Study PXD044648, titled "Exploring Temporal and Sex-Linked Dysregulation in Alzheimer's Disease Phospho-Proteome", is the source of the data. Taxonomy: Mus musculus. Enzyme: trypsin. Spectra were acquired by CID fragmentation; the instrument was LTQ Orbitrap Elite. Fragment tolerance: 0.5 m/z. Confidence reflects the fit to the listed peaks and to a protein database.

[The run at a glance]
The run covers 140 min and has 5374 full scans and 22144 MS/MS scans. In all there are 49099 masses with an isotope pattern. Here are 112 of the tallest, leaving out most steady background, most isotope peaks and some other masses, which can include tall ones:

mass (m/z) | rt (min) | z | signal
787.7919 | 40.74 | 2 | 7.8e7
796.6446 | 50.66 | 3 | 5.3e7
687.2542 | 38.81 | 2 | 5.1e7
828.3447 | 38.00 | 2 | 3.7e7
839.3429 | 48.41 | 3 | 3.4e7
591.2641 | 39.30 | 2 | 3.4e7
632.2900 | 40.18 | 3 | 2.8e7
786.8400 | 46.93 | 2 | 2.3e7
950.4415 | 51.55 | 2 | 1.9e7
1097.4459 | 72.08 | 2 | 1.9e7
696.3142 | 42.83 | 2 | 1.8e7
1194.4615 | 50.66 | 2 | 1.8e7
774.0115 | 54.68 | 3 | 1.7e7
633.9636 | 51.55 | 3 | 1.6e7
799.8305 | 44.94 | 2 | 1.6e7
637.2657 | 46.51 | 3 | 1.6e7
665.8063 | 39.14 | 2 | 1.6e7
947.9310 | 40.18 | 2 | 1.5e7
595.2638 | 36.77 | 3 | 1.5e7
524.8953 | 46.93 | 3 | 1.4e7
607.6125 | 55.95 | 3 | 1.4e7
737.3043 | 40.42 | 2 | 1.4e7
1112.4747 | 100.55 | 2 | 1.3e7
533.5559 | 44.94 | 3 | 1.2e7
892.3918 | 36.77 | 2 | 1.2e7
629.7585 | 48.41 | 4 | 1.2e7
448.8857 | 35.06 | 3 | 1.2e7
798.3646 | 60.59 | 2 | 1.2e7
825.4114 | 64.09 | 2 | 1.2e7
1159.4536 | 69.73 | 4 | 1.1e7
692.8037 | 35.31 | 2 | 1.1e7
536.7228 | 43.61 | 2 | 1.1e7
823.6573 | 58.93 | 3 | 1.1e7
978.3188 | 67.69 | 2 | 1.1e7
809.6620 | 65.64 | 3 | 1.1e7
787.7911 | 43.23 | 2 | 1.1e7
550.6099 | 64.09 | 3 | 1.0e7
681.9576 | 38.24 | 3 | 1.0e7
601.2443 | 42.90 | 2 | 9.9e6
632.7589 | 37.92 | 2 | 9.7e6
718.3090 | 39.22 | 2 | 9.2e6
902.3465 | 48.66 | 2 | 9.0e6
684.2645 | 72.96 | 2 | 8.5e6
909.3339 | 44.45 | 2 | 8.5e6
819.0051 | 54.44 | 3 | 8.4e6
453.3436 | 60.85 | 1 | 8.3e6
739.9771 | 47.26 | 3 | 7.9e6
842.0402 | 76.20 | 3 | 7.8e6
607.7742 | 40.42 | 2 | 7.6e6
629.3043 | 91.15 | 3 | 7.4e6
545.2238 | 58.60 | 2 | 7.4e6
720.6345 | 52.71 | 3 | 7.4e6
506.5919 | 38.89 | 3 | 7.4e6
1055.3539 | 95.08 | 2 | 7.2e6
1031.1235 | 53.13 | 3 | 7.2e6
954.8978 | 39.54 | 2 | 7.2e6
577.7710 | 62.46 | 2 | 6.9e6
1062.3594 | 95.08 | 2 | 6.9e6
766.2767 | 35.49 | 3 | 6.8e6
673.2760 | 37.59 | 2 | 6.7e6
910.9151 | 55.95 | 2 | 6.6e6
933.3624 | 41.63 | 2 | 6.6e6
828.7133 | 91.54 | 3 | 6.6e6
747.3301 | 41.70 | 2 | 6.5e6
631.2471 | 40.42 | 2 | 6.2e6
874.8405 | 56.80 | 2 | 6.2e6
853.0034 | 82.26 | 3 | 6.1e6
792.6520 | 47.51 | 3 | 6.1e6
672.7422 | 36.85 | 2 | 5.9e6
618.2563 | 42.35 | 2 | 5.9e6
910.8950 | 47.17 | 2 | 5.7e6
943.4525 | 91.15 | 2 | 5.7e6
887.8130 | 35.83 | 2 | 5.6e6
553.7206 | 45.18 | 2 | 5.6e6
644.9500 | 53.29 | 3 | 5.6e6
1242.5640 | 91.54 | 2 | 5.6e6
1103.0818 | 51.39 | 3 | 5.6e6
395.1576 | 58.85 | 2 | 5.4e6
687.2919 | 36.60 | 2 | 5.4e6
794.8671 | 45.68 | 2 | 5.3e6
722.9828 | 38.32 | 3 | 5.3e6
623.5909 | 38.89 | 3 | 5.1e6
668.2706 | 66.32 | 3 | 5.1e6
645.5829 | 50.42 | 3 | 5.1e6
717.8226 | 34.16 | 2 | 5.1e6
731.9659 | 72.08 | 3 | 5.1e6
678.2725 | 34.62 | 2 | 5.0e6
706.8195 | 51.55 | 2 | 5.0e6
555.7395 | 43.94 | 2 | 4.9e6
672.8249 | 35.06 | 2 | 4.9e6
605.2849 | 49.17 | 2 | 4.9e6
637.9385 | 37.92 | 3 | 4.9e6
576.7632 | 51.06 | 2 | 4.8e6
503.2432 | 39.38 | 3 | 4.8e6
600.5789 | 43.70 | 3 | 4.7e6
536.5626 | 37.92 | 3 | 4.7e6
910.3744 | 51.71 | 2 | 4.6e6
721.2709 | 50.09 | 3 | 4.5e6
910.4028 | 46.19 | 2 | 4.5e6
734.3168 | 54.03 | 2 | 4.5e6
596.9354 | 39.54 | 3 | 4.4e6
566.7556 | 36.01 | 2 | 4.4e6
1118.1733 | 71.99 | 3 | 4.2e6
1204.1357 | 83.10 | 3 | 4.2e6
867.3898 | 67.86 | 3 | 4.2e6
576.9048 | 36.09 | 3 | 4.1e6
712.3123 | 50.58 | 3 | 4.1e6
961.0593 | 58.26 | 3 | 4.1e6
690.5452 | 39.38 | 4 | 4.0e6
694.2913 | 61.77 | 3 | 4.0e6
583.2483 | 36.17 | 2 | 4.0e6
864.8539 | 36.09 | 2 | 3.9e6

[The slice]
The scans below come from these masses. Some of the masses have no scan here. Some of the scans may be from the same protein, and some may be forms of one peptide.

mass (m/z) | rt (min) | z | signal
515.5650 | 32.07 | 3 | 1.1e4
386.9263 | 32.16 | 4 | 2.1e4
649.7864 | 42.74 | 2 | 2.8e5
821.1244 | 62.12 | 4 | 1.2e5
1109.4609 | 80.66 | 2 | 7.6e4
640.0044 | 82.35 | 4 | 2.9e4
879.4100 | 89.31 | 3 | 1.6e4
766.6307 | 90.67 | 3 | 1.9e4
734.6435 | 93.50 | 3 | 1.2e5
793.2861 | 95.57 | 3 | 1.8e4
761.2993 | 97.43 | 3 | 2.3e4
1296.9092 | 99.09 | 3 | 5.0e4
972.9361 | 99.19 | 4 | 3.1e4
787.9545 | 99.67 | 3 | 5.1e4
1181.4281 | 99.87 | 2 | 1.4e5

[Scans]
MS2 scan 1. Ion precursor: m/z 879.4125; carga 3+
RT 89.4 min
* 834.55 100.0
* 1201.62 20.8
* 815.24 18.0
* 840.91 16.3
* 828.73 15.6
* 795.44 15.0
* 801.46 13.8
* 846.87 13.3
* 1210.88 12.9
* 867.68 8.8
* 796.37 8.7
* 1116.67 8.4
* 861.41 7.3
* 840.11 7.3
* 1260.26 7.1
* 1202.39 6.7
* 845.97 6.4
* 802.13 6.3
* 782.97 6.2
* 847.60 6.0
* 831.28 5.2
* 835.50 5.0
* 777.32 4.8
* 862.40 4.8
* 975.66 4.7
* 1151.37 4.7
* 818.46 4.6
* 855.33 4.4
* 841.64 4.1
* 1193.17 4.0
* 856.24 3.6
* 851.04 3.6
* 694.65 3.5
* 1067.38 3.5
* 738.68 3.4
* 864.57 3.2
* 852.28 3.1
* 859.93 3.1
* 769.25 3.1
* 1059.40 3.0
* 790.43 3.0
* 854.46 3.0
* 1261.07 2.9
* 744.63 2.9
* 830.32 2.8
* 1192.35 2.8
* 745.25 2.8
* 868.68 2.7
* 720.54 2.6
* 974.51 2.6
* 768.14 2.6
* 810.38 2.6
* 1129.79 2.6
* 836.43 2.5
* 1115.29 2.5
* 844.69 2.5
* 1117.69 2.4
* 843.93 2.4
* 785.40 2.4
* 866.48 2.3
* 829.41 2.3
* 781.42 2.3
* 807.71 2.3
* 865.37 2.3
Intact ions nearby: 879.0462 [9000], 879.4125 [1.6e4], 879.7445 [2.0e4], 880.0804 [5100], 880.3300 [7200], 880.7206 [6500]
What each peak is:
b20++ 1116.67
y8-H3PO4+ 785.40
y22++ or b22++ 1210.88
precursor-H3PO4+++ 846.87
Best hit: DTQYHPTDITGPLNLSDPS[Phospho]VSTVV - 0.35 or DTQYHPTDITGPLNLS[Phospho]DPSVSTVV - 0.15 or DTQYHPTDITGPLNLSDPSVS[Phospho]TVV - 0.15 or DTQY[Phospho]HPTDITGPLNLSDPSVSTVV - 0.10 or something else - 0.25
Protein: Glutamate receptor (Grin1, A2AI14), if the peptide is right

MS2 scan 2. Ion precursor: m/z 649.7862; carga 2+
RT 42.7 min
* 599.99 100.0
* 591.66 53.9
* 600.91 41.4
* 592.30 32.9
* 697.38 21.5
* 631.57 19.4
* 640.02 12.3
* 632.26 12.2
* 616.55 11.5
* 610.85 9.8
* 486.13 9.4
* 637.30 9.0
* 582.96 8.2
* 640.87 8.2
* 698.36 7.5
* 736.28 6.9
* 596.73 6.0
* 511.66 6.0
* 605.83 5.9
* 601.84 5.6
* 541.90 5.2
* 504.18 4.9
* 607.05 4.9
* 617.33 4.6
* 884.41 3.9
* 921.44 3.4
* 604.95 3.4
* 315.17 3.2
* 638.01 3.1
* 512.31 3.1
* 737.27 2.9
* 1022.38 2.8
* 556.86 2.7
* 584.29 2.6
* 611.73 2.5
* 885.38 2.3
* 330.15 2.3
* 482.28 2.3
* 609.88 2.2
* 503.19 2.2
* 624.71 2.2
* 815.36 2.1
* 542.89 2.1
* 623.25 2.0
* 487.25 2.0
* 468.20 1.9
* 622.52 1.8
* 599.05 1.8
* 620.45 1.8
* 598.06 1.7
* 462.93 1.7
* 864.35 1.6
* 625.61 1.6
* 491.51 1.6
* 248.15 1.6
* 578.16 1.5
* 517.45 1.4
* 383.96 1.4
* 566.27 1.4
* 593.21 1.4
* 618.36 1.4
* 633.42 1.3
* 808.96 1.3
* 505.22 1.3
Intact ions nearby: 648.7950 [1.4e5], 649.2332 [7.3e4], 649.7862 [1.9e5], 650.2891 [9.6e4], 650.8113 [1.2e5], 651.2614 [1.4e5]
What each peak is:
y6+ 599.99
y7+ +P 697.38
y10+ +TGS[Phospho] 1022.38
y10++ 511.66
y5-NH3+ 486.13
y6-NH3+ 582.96
b5-H3PO4+ 504.18
y5-NH3+ M+1 487.25
b5-H3PO4+ M+1 505.22
y7+ M+1 698.36
Best hit: EFTGS[Phospho]PPPSATK - 0.98
Protein: TBC1 domain family member 5 (Tbc1d5, Q80XQ2)

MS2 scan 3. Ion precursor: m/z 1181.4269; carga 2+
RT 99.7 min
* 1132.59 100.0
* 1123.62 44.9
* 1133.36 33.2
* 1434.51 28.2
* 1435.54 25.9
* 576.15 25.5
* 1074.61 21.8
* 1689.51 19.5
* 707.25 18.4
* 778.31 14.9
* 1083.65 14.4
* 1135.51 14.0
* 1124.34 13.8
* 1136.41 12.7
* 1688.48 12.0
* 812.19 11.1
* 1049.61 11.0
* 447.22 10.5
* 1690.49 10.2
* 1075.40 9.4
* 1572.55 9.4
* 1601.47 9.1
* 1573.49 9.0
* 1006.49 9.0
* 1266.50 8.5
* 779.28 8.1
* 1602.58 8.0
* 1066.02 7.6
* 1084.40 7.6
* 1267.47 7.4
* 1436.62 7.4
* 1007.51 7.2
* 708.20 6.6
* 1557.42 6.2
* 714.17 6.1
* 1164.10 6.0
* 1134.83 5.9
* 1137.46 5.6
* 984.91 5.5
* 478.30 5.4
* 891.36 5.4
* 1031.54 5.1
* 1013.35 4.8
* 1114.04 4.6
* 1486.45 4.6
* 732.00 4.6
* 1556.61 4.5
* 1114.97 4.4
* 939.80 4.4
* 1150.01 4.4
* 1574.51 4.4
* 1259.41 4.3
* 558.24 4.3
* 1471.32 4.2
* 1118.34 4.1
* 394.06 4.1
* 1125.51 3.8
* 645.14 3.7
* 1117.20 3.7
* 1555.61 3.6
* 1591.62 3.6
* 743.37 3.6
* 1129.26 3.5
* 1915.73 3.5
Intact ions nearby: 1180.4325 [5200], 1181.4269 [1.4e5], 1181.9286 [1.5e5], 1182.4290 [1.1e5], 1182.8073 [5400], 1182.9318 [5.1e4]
What each peak is:
y4+ 447.22
y6+ +ME 707.25
y7+ +A 778.31
y8+ +L 891.36
y9+ +D 1006.49
y10+ +E 1135.51
y11+ +M 1266.50
y13+ +PA 1434.51
y14+ +S[Phospho] 1601.47
y17++ +S[Phospho]LS 984.91
y18++ +E 1049.61
b3+ +S[Phospho]PE 394.06
b12+ 1471.32
b16+ 1915.73
y5-H2O+ 558.24
y10-NH3+ 1118.34
b10-H3PO4+ 1129.26
b13-H3PO4+ 1486.45
b14-H3PO4+ 1557.42
y5+ or b5-H3PO4+ 576.15
y15+ or b15-H3PO4+ 1688.48
precursor-H3PO4++ 1132.59
y6+ M+1 708.20
y7+ M+1 779.28
y9+ M+1 1007.51
y10+ M+1 1136.41
y11+ M+1 1267.47
y13+ M+1 1435.54
y14+ M+1 1602.58
Best hit: S[Phospho]PES[Phospho]LSS[Phospho]PAMEDLAMEWGGK - 0.50 or S[Phospho]PESLS[Phospho]S[Phospho]PAMEDLAMEWGGK - 0.35 or S[Phospho]PES[Phospho]LS[Phospho]SPAMEDLAMEWGGK - 0.10
Protein: Microtubule-associated protein 1A (Map1a, Q9QYR6)

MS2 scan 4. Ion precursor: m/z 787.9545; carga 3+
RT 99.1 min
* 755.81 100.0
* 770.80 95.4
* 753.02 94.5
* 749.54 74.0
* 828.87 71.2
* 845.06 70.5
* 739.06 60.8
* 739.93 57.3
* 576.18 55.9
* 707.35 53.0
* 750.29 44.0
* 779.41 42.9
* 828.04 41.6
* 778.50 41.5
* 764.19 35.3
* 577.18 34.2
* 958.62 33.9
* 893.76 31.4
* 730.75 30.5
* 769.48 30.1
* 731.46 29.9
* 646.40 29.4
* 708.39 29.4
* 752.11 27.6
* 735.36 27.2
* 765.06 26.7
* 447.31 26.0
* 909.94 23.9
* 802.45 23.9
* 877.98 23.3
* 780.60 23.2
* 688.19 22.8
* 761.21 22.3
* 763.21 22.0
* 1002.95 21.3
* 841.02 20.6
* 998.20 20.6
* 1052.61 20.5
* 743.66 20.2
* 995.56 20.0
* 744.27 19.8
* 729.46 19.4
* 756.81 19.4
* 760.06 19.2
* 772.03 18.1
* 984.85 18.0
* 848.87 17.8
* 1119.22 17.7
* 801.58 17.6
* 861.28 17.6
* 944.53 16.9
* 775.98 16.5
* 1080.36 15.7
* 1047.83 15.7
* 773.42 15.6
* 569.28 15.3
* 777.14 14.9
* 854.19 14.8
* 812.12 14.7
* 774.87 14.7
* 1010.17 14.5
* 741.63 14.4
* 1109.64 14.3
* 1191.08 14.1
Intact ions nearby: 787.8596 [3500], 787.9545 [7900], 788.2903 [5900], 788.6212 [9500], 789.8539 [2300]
What each peak is:
y4+ 447.31
y5+ +E 576.18
y6+ +M 707.35
y7+ +A 778.50
y14++ 801.58
y17++ +SLS[Phospho] 984.85
b6+ 761.21
b15++ 893.76
b16++ +E 958.62
b14-H3PO4++ 779.41
b15-H3PO4++ 845.06
y6+ M+1 708.39
Best hit: S[Phospho]PESLS[Phospho]S[Phospho]PAMEDLAMEWGGK - 0.35 or S[Phospho]PES[Phospho]LSS[Phospho]PAMEDLAMEWGGK - 0.30 or SPES[Phospho]LS[Phospho]S[Phospho]PAMEDLAMEWGGK - 0.05 or something else - 0.30
Protein: Microtubule-associated protein 1A (Map1a, Q9QYR6), if the peptide is right

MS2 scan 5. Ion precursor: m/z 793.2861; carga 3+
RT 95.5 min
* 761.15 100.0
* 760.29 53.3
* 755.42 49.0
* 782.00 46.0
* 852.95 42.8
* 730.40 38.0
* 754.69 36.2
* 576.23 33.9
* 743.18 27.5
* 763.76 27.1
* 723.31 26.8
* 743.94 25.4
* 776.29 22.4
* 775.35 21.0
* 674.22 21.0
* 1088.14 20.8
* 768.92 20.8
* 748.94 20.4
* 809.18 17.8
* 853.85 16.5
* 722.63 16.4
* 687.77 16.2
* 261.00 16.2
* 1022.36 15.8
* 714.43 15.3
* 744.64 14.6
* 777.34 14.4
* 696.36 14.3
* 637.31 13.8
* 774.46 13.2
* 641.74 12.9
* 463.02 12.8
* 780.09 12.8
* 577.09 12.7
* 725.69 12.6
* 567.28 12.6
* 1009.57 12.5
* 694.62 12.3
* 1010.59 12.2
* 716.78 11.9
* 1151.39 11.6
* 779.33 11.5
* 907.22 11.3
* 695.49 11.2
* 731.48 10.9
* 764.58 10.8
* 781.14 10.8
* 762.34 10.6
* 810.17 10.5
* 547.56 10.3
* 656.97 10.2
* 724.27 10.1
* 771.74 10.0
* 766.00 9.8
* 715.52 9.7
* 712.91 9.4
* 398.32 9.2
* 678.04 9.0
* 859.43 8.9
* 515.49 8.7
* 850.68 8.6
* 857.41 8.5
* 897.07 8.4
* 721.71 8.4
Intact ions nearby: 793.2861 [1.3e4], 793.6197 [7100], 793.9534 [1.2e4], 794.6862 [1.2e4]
What each peak is:
y3+ +GGK 261.00
y6+ +M[Oxidation]EW 723.31
y8+ +LA 907.22
y9+ +D 1022.36
y10+ +E 1151.39
y11++ +M 641.74
y13++ +PA 725.69
y14++ +S[Phospho] 809.18
b5+ 674.22
b18++ 1088.14
y7-H2O+ 776.29
b4-H3PO4+ 463.02
b6-H2O+ 743.18
b14-H3PO4++ 779.33
y5+ or y10++ 576.23
y15++ or b15-H3PO4++ 852.95
y6+ M+1 724.27
y7-H2O+ M+1 777.34
Best hit: S[Phospho]PES[Phospho]LSS[Phospho]PAMEDLAM[Oxidation]EWGGK - 0.75 or S[Phospho]PESLS[Phospho]S[Phospho]PAMEDLAM[Oxidation]EWGGK - 0.10 or something else - 0.15
Protein: Microtubule-associated protein 1A (Map1a, Q9QYR6)

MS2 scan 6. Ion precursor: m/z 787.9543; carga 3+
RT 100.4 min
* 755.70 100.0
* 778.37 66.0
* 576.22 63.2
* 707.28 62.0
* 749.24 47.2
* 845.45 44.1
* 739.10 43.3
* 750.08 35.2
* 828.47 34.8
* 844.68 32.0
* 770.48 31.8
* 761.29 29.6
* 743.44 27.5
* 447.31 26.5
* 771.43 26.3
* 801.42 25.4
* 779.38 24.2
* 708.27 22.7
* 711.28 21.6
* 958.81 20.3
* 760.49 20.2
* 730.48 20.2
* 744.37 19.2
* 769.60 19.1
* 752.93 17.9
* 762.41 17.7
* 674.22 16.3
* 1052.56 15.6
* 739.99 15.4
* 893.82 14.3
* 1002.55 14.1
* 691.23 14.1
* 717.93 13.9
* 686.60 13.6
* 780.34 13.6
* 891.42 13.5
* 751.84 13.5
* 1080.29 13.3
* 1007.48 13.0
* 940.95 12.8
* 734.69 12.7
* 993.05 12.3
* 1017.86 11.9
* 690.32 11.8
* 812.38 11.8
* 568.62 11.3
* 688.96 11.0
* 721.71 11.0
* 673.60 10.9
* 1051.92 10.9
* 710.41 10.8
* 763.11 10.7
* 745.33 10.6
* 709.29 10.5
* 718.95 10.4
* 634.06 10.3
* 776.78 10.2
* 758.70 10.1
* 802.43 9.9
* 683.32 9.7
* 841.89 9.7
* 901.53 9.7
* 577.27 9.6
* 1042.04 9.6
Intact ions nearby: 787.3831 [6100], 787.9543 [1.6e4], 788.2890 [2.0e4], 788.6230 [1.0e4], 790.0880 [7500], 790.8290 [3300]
What each peak is:
y4+ 447.31
y5+ +E 576.22
y6+ +M 707.28
y7+ +A 778.37
y8+ +L 891.42
y11++ +MED 634.06
y13++ +PA 717.93
y14++ +S[Phospho] 801.42
y16++ +LS 901.53
b5+ 674.22
b14++ 828.47
b15++ +M 893.82
b17-H3PO4++ 1002.55
b6+ or y7-NH3+ 761.29
y15++ or b15-H3PO4++ 844.68
precursor-H3PO4+++ 755.70
y5+ M+1 577.27
y6+ M+1 708.27
Best hit: S[Phospho]PES[Phospho]LSS[Phospho]PAMEDLAMEWGGK - 0.45 or S[Phospho]PESLS[Phospho]S[Phospho]PAMEDLAMEWGGK - 0.25 or SPES[Phospho]LS[Phospho]S[Phospho]PAMEDLAMEWGGK - 0.10 or something else - 0.20
Protein: Microtubule-associated protein 1A (Map1a, Q9QYR6)

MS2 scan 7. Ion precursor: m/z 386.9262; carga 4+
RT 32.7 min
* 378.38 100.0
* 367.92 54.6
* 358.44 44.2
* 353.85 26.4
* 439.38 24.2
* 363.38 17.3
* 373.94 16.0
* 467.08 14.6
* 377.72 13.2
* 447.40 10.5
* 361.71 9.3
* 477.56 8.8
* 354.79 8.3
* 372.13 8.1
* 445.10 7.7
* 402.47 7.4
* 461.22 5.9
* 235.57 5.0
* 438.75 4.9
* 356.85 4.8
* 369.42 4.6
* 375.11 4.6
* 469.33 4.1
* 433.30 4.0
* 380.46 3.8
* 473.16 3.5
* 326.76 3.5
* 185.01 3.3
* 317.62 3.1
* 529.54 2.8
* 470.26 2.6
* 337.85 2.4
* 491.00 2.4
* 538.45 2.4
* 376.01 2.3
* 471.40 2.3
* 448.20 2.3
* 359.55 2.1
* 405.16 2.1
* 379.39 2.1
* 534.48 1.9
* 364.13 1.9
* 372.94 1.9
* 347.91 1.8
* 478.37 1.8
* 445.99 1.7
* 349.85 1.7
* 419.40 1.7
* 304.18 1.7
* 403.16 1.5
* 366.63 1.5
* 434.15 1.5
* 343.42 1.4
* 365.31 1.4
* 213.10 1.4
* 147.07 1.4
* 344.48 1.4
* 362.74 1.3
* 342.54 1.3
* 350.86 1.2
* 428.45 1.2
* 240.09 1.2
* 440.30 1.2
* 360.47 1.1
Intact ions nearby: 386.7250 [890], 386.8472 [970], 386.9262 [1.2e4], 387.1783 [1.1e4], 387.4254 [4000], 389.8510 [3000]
What each peak is:
y8++ 447.40
y13+++ 477.56
b13+++ 467.08
Best hit: DPQHSSNATHHADK - 0.99
Protein: Anion exchange protein (Slc4a4, E9Q8N8)

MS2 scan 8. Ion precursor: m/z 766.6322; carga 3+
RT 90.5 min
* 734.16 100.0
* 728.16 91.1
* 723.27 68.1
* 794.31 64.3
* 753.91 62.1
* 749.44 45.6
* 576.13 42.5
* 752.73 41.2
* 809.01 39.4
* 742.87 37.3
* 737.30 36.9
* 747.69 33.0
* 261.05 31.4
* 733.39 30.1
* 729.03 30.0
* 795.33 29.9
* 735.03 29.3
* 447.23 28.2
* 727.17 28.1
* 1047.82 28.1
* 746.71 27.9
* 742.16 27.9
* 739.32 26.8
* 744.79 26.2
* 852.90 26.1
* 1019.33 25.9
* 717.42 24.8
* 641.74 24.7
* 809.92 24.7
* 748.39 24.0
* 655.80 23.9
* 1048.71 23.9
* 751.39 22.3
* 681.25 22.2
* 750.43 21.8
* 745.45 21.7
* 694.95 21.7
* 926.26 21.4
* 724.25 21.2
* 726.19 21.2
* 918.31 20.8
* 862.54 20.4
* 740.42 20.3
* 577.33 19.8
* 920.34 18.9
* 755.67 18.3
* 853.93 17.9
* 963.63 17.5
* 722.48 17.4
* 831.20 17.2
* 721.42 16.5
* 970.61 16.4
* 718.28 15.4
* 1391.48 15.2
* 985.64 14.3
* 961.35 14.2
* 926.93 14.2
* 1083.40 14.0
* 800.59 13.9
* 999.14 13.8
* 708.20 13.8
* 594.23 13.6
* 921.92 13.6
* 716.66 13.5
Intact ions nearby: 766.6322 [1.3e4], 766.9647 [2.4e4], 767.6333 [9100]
What each peak is:
y3+ +GGK 261.05
y4+ +W 447.23
y6+ +M[Oxidation]E 723.27
y7+ +A 794.31
y11++ 641.74
y14++ +S[Phospho]PA 809.01
b5+ 594.23
b6+ +S 681.25
b12+ 1391.48
b13++ +L 752.73
b16++ +AM[Oxidation]E 926.26
b17++ +W 1019.33
b18++ +G 1047.82
b9-H3PO4+ 918.31
b14-H3PO4++ 739.32
b17-H3PO4++ 970.61
b18-H3PO4++ 999.14
y15++ or b15-H2O++ 852.90
precursor-H3PO4+++ 734.16
y6+ M+1 724.25
y7+ M+1 795.33
Best hit: S[Phospho]PESLSS[Phospho]PAMEDLAM[Oxidation]EWGGK - 0.70 or SPES[Phospho]LSS[Phospho]PAMEDLAM[Oxidation]EWGGK - 0.15 or S[Phospho]PESLS[Phospho]SPAMEDLAM[Oxidation]EWGGK - 0.05
Protein: Microtubule-associated protein 1A (Map1a, Q9QYR6)

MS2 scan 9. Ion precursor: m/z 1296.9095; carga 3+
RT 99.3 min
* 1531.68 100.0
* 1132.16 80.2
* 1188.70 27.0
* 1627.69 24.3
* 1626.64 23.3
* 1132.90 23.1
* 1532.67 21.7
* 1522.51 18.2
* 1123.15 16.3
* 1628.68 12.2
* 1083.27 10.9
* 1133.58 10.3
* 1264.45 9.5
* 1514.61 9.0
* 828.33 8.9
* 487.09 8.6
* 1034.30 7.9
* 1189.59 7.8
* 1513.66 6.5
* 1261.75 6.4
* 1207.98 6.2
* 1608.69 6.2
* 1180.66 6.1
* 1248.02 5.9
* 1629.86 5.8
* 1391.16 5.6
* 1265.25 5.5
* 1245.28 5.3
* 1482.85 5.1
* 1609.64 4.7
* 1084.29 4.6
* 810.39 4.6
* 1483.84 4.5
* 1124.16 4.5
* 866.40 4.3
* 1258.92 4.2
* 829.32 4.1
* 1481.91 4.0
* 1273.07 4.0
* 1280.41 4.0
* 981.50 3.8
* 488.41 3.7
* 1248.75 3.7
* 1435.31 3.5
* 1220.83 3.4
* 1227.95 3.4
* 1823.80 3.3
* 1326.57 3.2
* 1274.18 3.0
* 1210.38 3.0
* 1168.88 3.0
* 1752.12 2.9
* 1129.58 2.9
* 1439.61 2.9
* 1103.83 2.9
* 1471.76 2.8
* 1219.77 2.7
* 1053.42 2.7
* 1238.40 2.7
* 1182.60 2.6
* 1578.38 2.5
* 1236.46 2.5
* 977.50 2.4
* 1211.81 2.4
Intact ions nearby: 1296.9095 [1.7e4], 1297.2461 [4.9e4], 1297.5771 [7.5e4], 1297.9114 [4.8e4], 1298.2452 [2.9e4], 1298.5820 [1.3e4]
What each peak is:
y5+ 487.09
y8+ +S[Phospho]PD 866.40
y9+ +D 981.50
y11+ +TQ 1210.38
y18++ 977.50
y21++ +PVL 1132.16
y22++ +L 1188.70
y23++ +L 1245.28
y24++ +Y 1326.57
y28++ 1531.68
b7+ 828.33
b13+ 1513.66
b14+ +L 1626.64
y21-H2O++ 1123.15
b14-H2O+ 1608.69
y20++ or y21-H3PO4++ 1083.27
y28-H2O++ or y28-NH3++ 1522.51
precursor-H3PO4+++ 1264.45
b7+ M+1 829.32
b14+ M+1 1627.69
Best hit: ESGLDYYPPSQYLLPVLEQDGAENTQDS[Phospho]PDGPASR - 0.85 or something else - 0.15
Protein: E3 ubiquitin-protein ligase LRSAM1 (Lrsam1, Q80ZI6)

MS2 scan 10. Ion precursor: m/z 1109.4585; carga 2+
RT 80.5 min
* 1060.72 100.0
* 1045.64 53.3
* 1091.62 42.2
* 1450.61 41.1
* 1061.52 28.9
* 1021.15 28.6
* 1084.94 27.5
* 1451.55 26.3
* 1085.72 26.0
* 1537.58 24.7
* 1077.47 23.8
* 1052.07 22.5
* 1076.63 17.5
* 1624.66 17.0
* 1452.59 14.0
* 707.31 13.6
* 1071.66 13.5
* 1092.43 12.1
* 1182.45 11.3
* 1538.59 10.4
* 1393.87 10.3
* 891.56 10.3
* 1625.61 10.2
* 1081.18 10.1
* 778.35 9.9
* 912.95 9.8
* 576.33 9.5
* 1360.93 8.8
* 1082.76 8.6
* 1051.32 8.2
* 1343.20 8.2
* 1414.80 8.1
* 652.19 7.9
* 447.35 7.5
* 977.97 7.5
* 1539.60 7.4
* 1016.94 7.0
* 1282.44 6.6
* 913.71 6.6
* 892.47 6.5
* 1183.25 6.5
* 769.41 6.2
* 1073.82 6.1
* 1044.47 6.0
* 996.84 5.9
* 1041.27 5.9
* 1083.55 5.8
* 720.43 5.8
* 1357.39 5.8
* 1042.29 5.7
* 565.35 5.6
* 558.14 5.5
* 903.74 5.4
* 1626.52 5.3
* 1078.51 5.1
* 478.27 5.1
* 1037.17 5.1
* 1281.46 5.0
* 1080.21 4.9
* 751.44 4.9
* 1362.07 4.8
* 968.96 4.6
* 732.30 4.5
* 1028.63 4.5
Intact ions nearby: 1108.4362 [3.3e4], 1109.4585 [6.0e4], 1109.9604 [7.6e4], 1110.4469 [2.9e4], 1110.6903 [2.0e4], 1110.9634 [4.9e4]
What each peak is:
y4+ 447.35
y5+ +E 576.33
y6+ +M 707.31
y7+ +A 778.35
y8+ +L 891.56
y11+ +M[Oxidation]ED 1282.44
y13+ +PA 1450.61
y14+ +S 1537.58
y14++ 769.41
y15+ +S 1624.66
y17++ +SL 912.95
y19-H2O++ 1016.94
precursor-H3PO4++ 1060.72
y8+ M+1 892.47
y13+ M+1 1451.55
y14+ M+1 1538.59
y15+ M+1 1625.61
Best hit: S[Phospho]PESLSSPAM[Oxidation]EDLAMEWGGK - 0.95
Protein: Microtubule-associated protein 1A (Map1a, Q9QYR6)

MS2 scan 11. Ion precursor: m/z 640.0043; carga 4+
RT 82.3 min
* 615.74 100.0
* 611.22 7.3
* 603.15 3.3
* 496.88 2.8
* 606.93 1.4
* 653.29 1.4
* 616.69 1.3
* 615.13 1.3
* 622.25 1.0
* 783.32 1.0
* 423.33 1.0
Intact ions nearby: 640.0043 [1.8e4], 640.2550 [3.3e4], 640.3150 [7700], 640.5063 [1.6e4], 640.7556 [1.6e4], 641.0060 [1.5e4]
What each peak is:
b8++ 496.88
precursor-H3PO4++++ 615.74
Best hit: FGIHVYQFPEC[Carbamidomethyl]DS[Phospho]DEDEDFK - 0.55 or something else - 0.45
Protein: Septin-5 (Septin5, Q9Z2Q6), if the peptide is right

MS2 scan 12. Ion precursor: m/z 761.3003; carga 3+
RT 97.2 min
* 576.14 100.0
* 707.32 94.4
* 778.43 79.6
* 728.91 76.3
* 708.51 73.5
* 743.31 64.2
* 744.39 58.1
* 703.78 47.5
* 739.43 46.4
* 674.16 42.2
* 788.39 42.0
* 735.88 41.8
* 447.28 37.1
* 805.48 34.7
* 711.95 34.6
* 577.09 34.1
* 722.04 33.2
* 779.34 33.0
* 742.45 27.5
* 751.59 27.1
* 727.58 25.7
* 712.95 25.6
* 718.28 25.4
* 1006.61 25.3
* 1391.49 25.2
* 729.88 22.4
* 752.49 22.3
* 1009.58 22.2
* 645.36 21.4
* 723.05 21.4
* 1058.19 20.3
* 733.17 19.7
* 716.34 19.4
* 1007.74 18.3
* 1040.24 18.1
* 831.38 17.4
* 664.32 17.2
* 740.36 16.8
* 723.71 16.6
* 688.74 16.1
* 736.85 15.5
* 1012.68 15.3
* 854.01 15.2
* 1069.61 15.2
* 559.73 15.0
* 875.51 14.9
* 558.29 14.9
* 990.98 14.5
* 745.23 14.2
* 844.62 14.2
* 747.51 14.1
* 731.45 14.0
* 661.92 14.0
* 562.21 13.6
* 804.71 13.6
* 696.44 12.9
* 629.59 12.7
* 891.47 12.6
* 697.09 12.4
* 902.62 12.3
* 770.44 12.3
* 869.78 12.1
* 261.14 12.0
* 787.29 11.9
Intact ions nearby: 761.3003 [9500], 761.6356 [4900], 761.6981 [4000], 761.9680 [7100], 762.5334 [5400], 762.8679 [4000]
What each peak is:
y3+ +GGK 261.14
y4+ +W 447.28
y6+ +ME 707.32
y7+ +A 778.43
y8+ +L 891.47
y9+ +D 1006.61
y13++ 718.28
y18++ 1009.58
y19++ +P 1058.19
b12+ 1391.49
b12++ 696.44
b14++ +LA 788.39
b15++ +M 854.01
b18++ +EWG 1040.24
y5-H2O+ 558.29
b13-H3PO4++ 703.78
b14-H3PO4++ 739.43
b18-H3PO4++ 990.98
precursor-H3PO4+++ 728.91
y7+ M+1 779.34
y9+ M+1 1007.74
Best hit: S[Phospho]PESLSS[Phospho]PAMEDLAMEWGGK - 0.50 or S[Phospho]PES[Phospho]LSSPAMEDLAMEWGGK - 0.20 or S[Phospho]PESLS[Phospho]SPAMEDLAMEWGGK - 0.15 or SPES[Phospho]LSS[Phospho]PAMEDLAMEWGGK - 0.05
Protein: Microtubule-associated protein 1A (Map1a, Q9QYR6)

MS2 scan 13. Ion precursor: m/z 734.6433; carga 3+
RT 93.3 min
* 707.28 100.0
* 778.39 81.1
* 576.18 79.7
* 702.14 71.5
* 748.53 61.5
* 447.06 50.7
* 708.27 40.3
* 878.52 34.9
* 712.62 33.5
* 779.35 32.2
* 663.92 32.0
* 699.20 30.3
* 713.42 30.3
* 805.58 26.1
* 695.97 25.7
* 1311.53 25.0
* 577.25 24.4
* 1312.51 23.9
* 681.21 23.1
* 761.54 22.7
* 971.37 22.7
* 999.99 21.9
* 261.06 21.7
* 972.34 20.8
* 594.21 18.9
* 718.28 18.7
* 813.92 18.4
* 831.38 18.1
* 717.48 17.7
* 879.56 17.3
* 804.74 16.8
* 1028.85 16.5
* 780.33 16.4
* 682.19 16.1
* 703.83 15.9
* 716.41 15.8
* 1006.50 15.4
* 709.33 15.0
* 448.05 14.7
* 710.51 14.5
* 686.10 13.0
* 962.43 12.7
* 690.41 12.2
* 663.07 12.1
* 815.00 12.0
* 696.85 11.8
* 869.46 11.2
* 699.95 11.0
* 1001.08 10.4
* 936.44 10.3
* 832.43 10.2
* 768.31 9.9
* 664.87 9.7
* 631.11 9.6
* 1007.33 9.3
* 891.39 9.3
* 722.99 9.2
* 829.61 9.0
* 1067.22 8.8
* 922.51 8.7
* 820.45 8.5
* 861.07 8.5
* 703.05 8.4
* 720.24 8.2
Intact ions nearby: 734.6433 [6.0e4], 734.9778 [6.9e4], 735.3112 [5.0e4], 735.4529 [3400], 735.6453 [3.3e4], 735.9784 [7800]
Against scan 10, this peptide measures about 15.99 Da lighter. Shared peaks include that scan's y4+, y5+, y6+, y7+ and y8+. Shifted by that mass, divided by the ion's charge: scan 10's y14++ to 761.54.
What each peak is:
y3+ +GGK 261.06
y4+ +W 447.06
y5+ +E 576.18
y6+ +M 707.28
y7+ +A 778.39
y8+ +L 891.39
y9+ +D 1006.50
y13++ 718.28
y14++ +S 761.54
b5+ 594.21
b6+ +S 681.21
b7+ +S 768.31
b9+ +PA 936.44
b10+ +M 1067.22
b12+ +ED 1311.53
b13++ +L 712.62
b14++ +A 748.53
b15++ +M 813.92
b16++ +E 878.52
b17++ +W 971.37
b18++ +G 999.99
b19++ +G 1028.85
b13-H3PO4++ 663.92
b13-H2O++ 703.83
b14-H3PO4++ 699.20
b16-H3PO4++ 829.61
b16-H2O++ 869.46
b17-H3PO4++ 922.51
b17-H2O++ 962.43
y15++ or b15-H2O++ 804.74
precursor-H3PO4+++ 702.14
y4+ M+1 448.05
y5+ M+1 577.25
y6+ M+1 708.27
y7+ M+1 779.35
y9+ M+1 1007.33
b12+ M+1 1312.51
Best hit: S[Phospho]PESLSSPAMEDLAMEWGGK - 0.75 or SPES[Phospho]LSSPAMEDLAMEWGGK - 0.20
Protein: Microtubule-associated protein 1A (Map1a, Q9QYR6)

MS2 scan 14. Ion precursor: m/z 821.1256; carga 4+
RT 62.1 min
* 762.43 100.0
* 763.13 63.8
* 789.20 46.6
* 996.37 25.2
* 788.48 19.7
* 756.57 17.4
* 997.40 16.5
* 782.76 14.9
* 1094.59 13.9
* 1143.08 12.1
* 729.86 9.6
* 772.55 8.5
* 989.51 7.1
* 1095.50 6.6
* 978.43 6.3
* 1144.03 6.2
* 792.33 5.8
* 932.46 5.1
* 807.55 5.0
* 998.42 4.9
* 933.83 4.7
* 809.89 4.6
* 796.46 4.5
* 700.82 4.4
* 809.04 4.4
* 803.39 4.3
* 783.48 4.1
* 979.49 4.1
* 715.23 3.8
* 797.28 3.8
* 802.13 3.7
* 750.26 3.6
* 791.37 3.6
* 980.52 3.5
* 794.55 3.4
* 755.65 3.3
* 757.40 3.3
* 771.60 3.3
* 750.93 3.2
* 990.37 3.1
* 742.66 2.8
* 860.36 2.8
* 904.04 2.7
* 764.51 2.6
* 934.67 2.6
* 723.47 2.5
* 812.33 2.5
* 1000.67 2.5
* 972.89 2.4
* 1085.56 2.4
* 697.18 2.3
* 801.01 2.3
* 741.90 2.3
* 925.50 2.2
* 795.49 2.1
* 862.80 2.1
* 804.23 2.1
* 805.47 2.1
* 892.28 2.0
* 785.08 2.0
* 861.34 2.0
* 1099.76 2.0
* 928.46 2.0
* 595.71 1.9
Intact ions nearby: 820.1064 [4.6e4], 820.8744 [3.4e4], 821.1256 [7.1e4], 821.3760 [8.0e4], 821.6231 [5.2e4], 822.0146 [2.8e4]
What each peak is:
y19++ 1094.59
y20++ +P 1143.08
y20+++ 762.43
b8+ 812.33
b10+ +PS 996.37
y20-H2O+++ 756.57
b16-H2O++ 772.55
b10+ M+1 997.40
Best hit: APISLSQDPSPPLNGSTTS[Phospho]C[Carbamidomethyl]GPDRRTPS[Phospho]PK picked at isotope +1 - 0.30 or APISLSQDPSPPLNGSTT[Phospho]SC[Carbamidomethyl]GPDRRTPS[Phospho]PK picked at isotope +1 - 0.20 or APISLSQDPSPPLNGSTTSC[Carbamidomethyl]GPDRRT[Phospho]PS[Phospho]PK picked at isotope +1 - 0.15 or APISLSQDPSPPLNGSTTS[Phospho]C[Carbamidomethyl]GPDRRT[Phospho]PSPK picked at isotope +1 - 0.10 or something else - 0.25
Protein: Microtubule-associated protein 1A (Map1a, Q9QYR6), if the peptide is right

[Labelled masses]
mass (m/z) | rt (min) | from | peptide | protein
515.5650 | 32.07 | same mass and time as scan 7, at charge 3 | DPQHSSNATHHADK | Slc4a4
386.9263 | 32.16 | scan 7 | DPQHSSNATHHADK | Slc4a4
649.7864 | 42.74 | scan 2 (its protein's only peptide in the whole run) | EFTGS[Phospho]PPPSATK | Tbc1d5 (rests on one peptide)
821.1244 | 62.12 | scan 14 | APISLSQDPSPPLNGSTTS[Phospho]C[Carbamidomethyl]GPDRRTPS[Phospho]PK picked at isotope +1 (only a guess) | Map1a, if the peptide is right
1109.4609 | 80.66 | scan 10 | S[Phospho]PESLSSPAM[Oxidation]EDLAMEWGGK | Map1a
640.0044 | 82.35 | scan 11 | FGIHVYQFPEC[Carbamidomethyl]DS[Phospho]DEDEDFK (uncertain) | Septin5, if the peptide is right
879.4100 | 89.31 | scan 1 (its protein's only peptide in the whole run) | DTQYHPTDITGPLNLSDPS[Phospho]VSTVV (only a guess) | Grin1, if the peptide is right (rests on one peptide)
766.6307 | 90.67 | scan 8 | S[Phospho]PESLSS[Phospho]PAMEDLAM[Oxidation]EWGGK (site uncertain) | Map1a
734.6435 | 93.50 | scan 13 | S[Phospho]PESLSSPAMEDLAMEWGGK (site uncertain) | Map1a
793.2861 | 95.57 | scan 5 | S[Phospho]PES[Phospho]LSS[Phospho]PAMEDLAM[Oxidation]EWGGK (site uncertain) | Map1a
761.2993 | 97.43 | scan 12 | S[Phospho]PESLSS[Phospho]PAMEDLAMEWGGK (site uncertain) | Map1a
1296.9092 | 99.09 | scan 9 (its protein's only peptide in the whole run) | ESGLDYYPPSQYLLPVLEQDGAENTQDS[Phospho]PDGPASR | Lrsam1 (rests on one peptide)
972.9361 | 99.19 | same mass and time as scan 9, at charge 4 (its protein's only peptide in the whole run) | ESGLDYYPPSQYLLPVLEQDGAENTQDS[Phospho]PDGPASR | Lrsam1 (rests on one peptide)
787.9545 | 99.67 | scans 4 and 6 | S[Phospho]PES[Phospho]LSS[Phospho]PAMEDLAMEWGGK (site uncertain) | Map1a
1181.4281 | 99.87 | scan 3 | S[Phospho]PES[Phospho]LSS[Phospho]PAMEDLAMEWGGK (site uncertain) | Map1a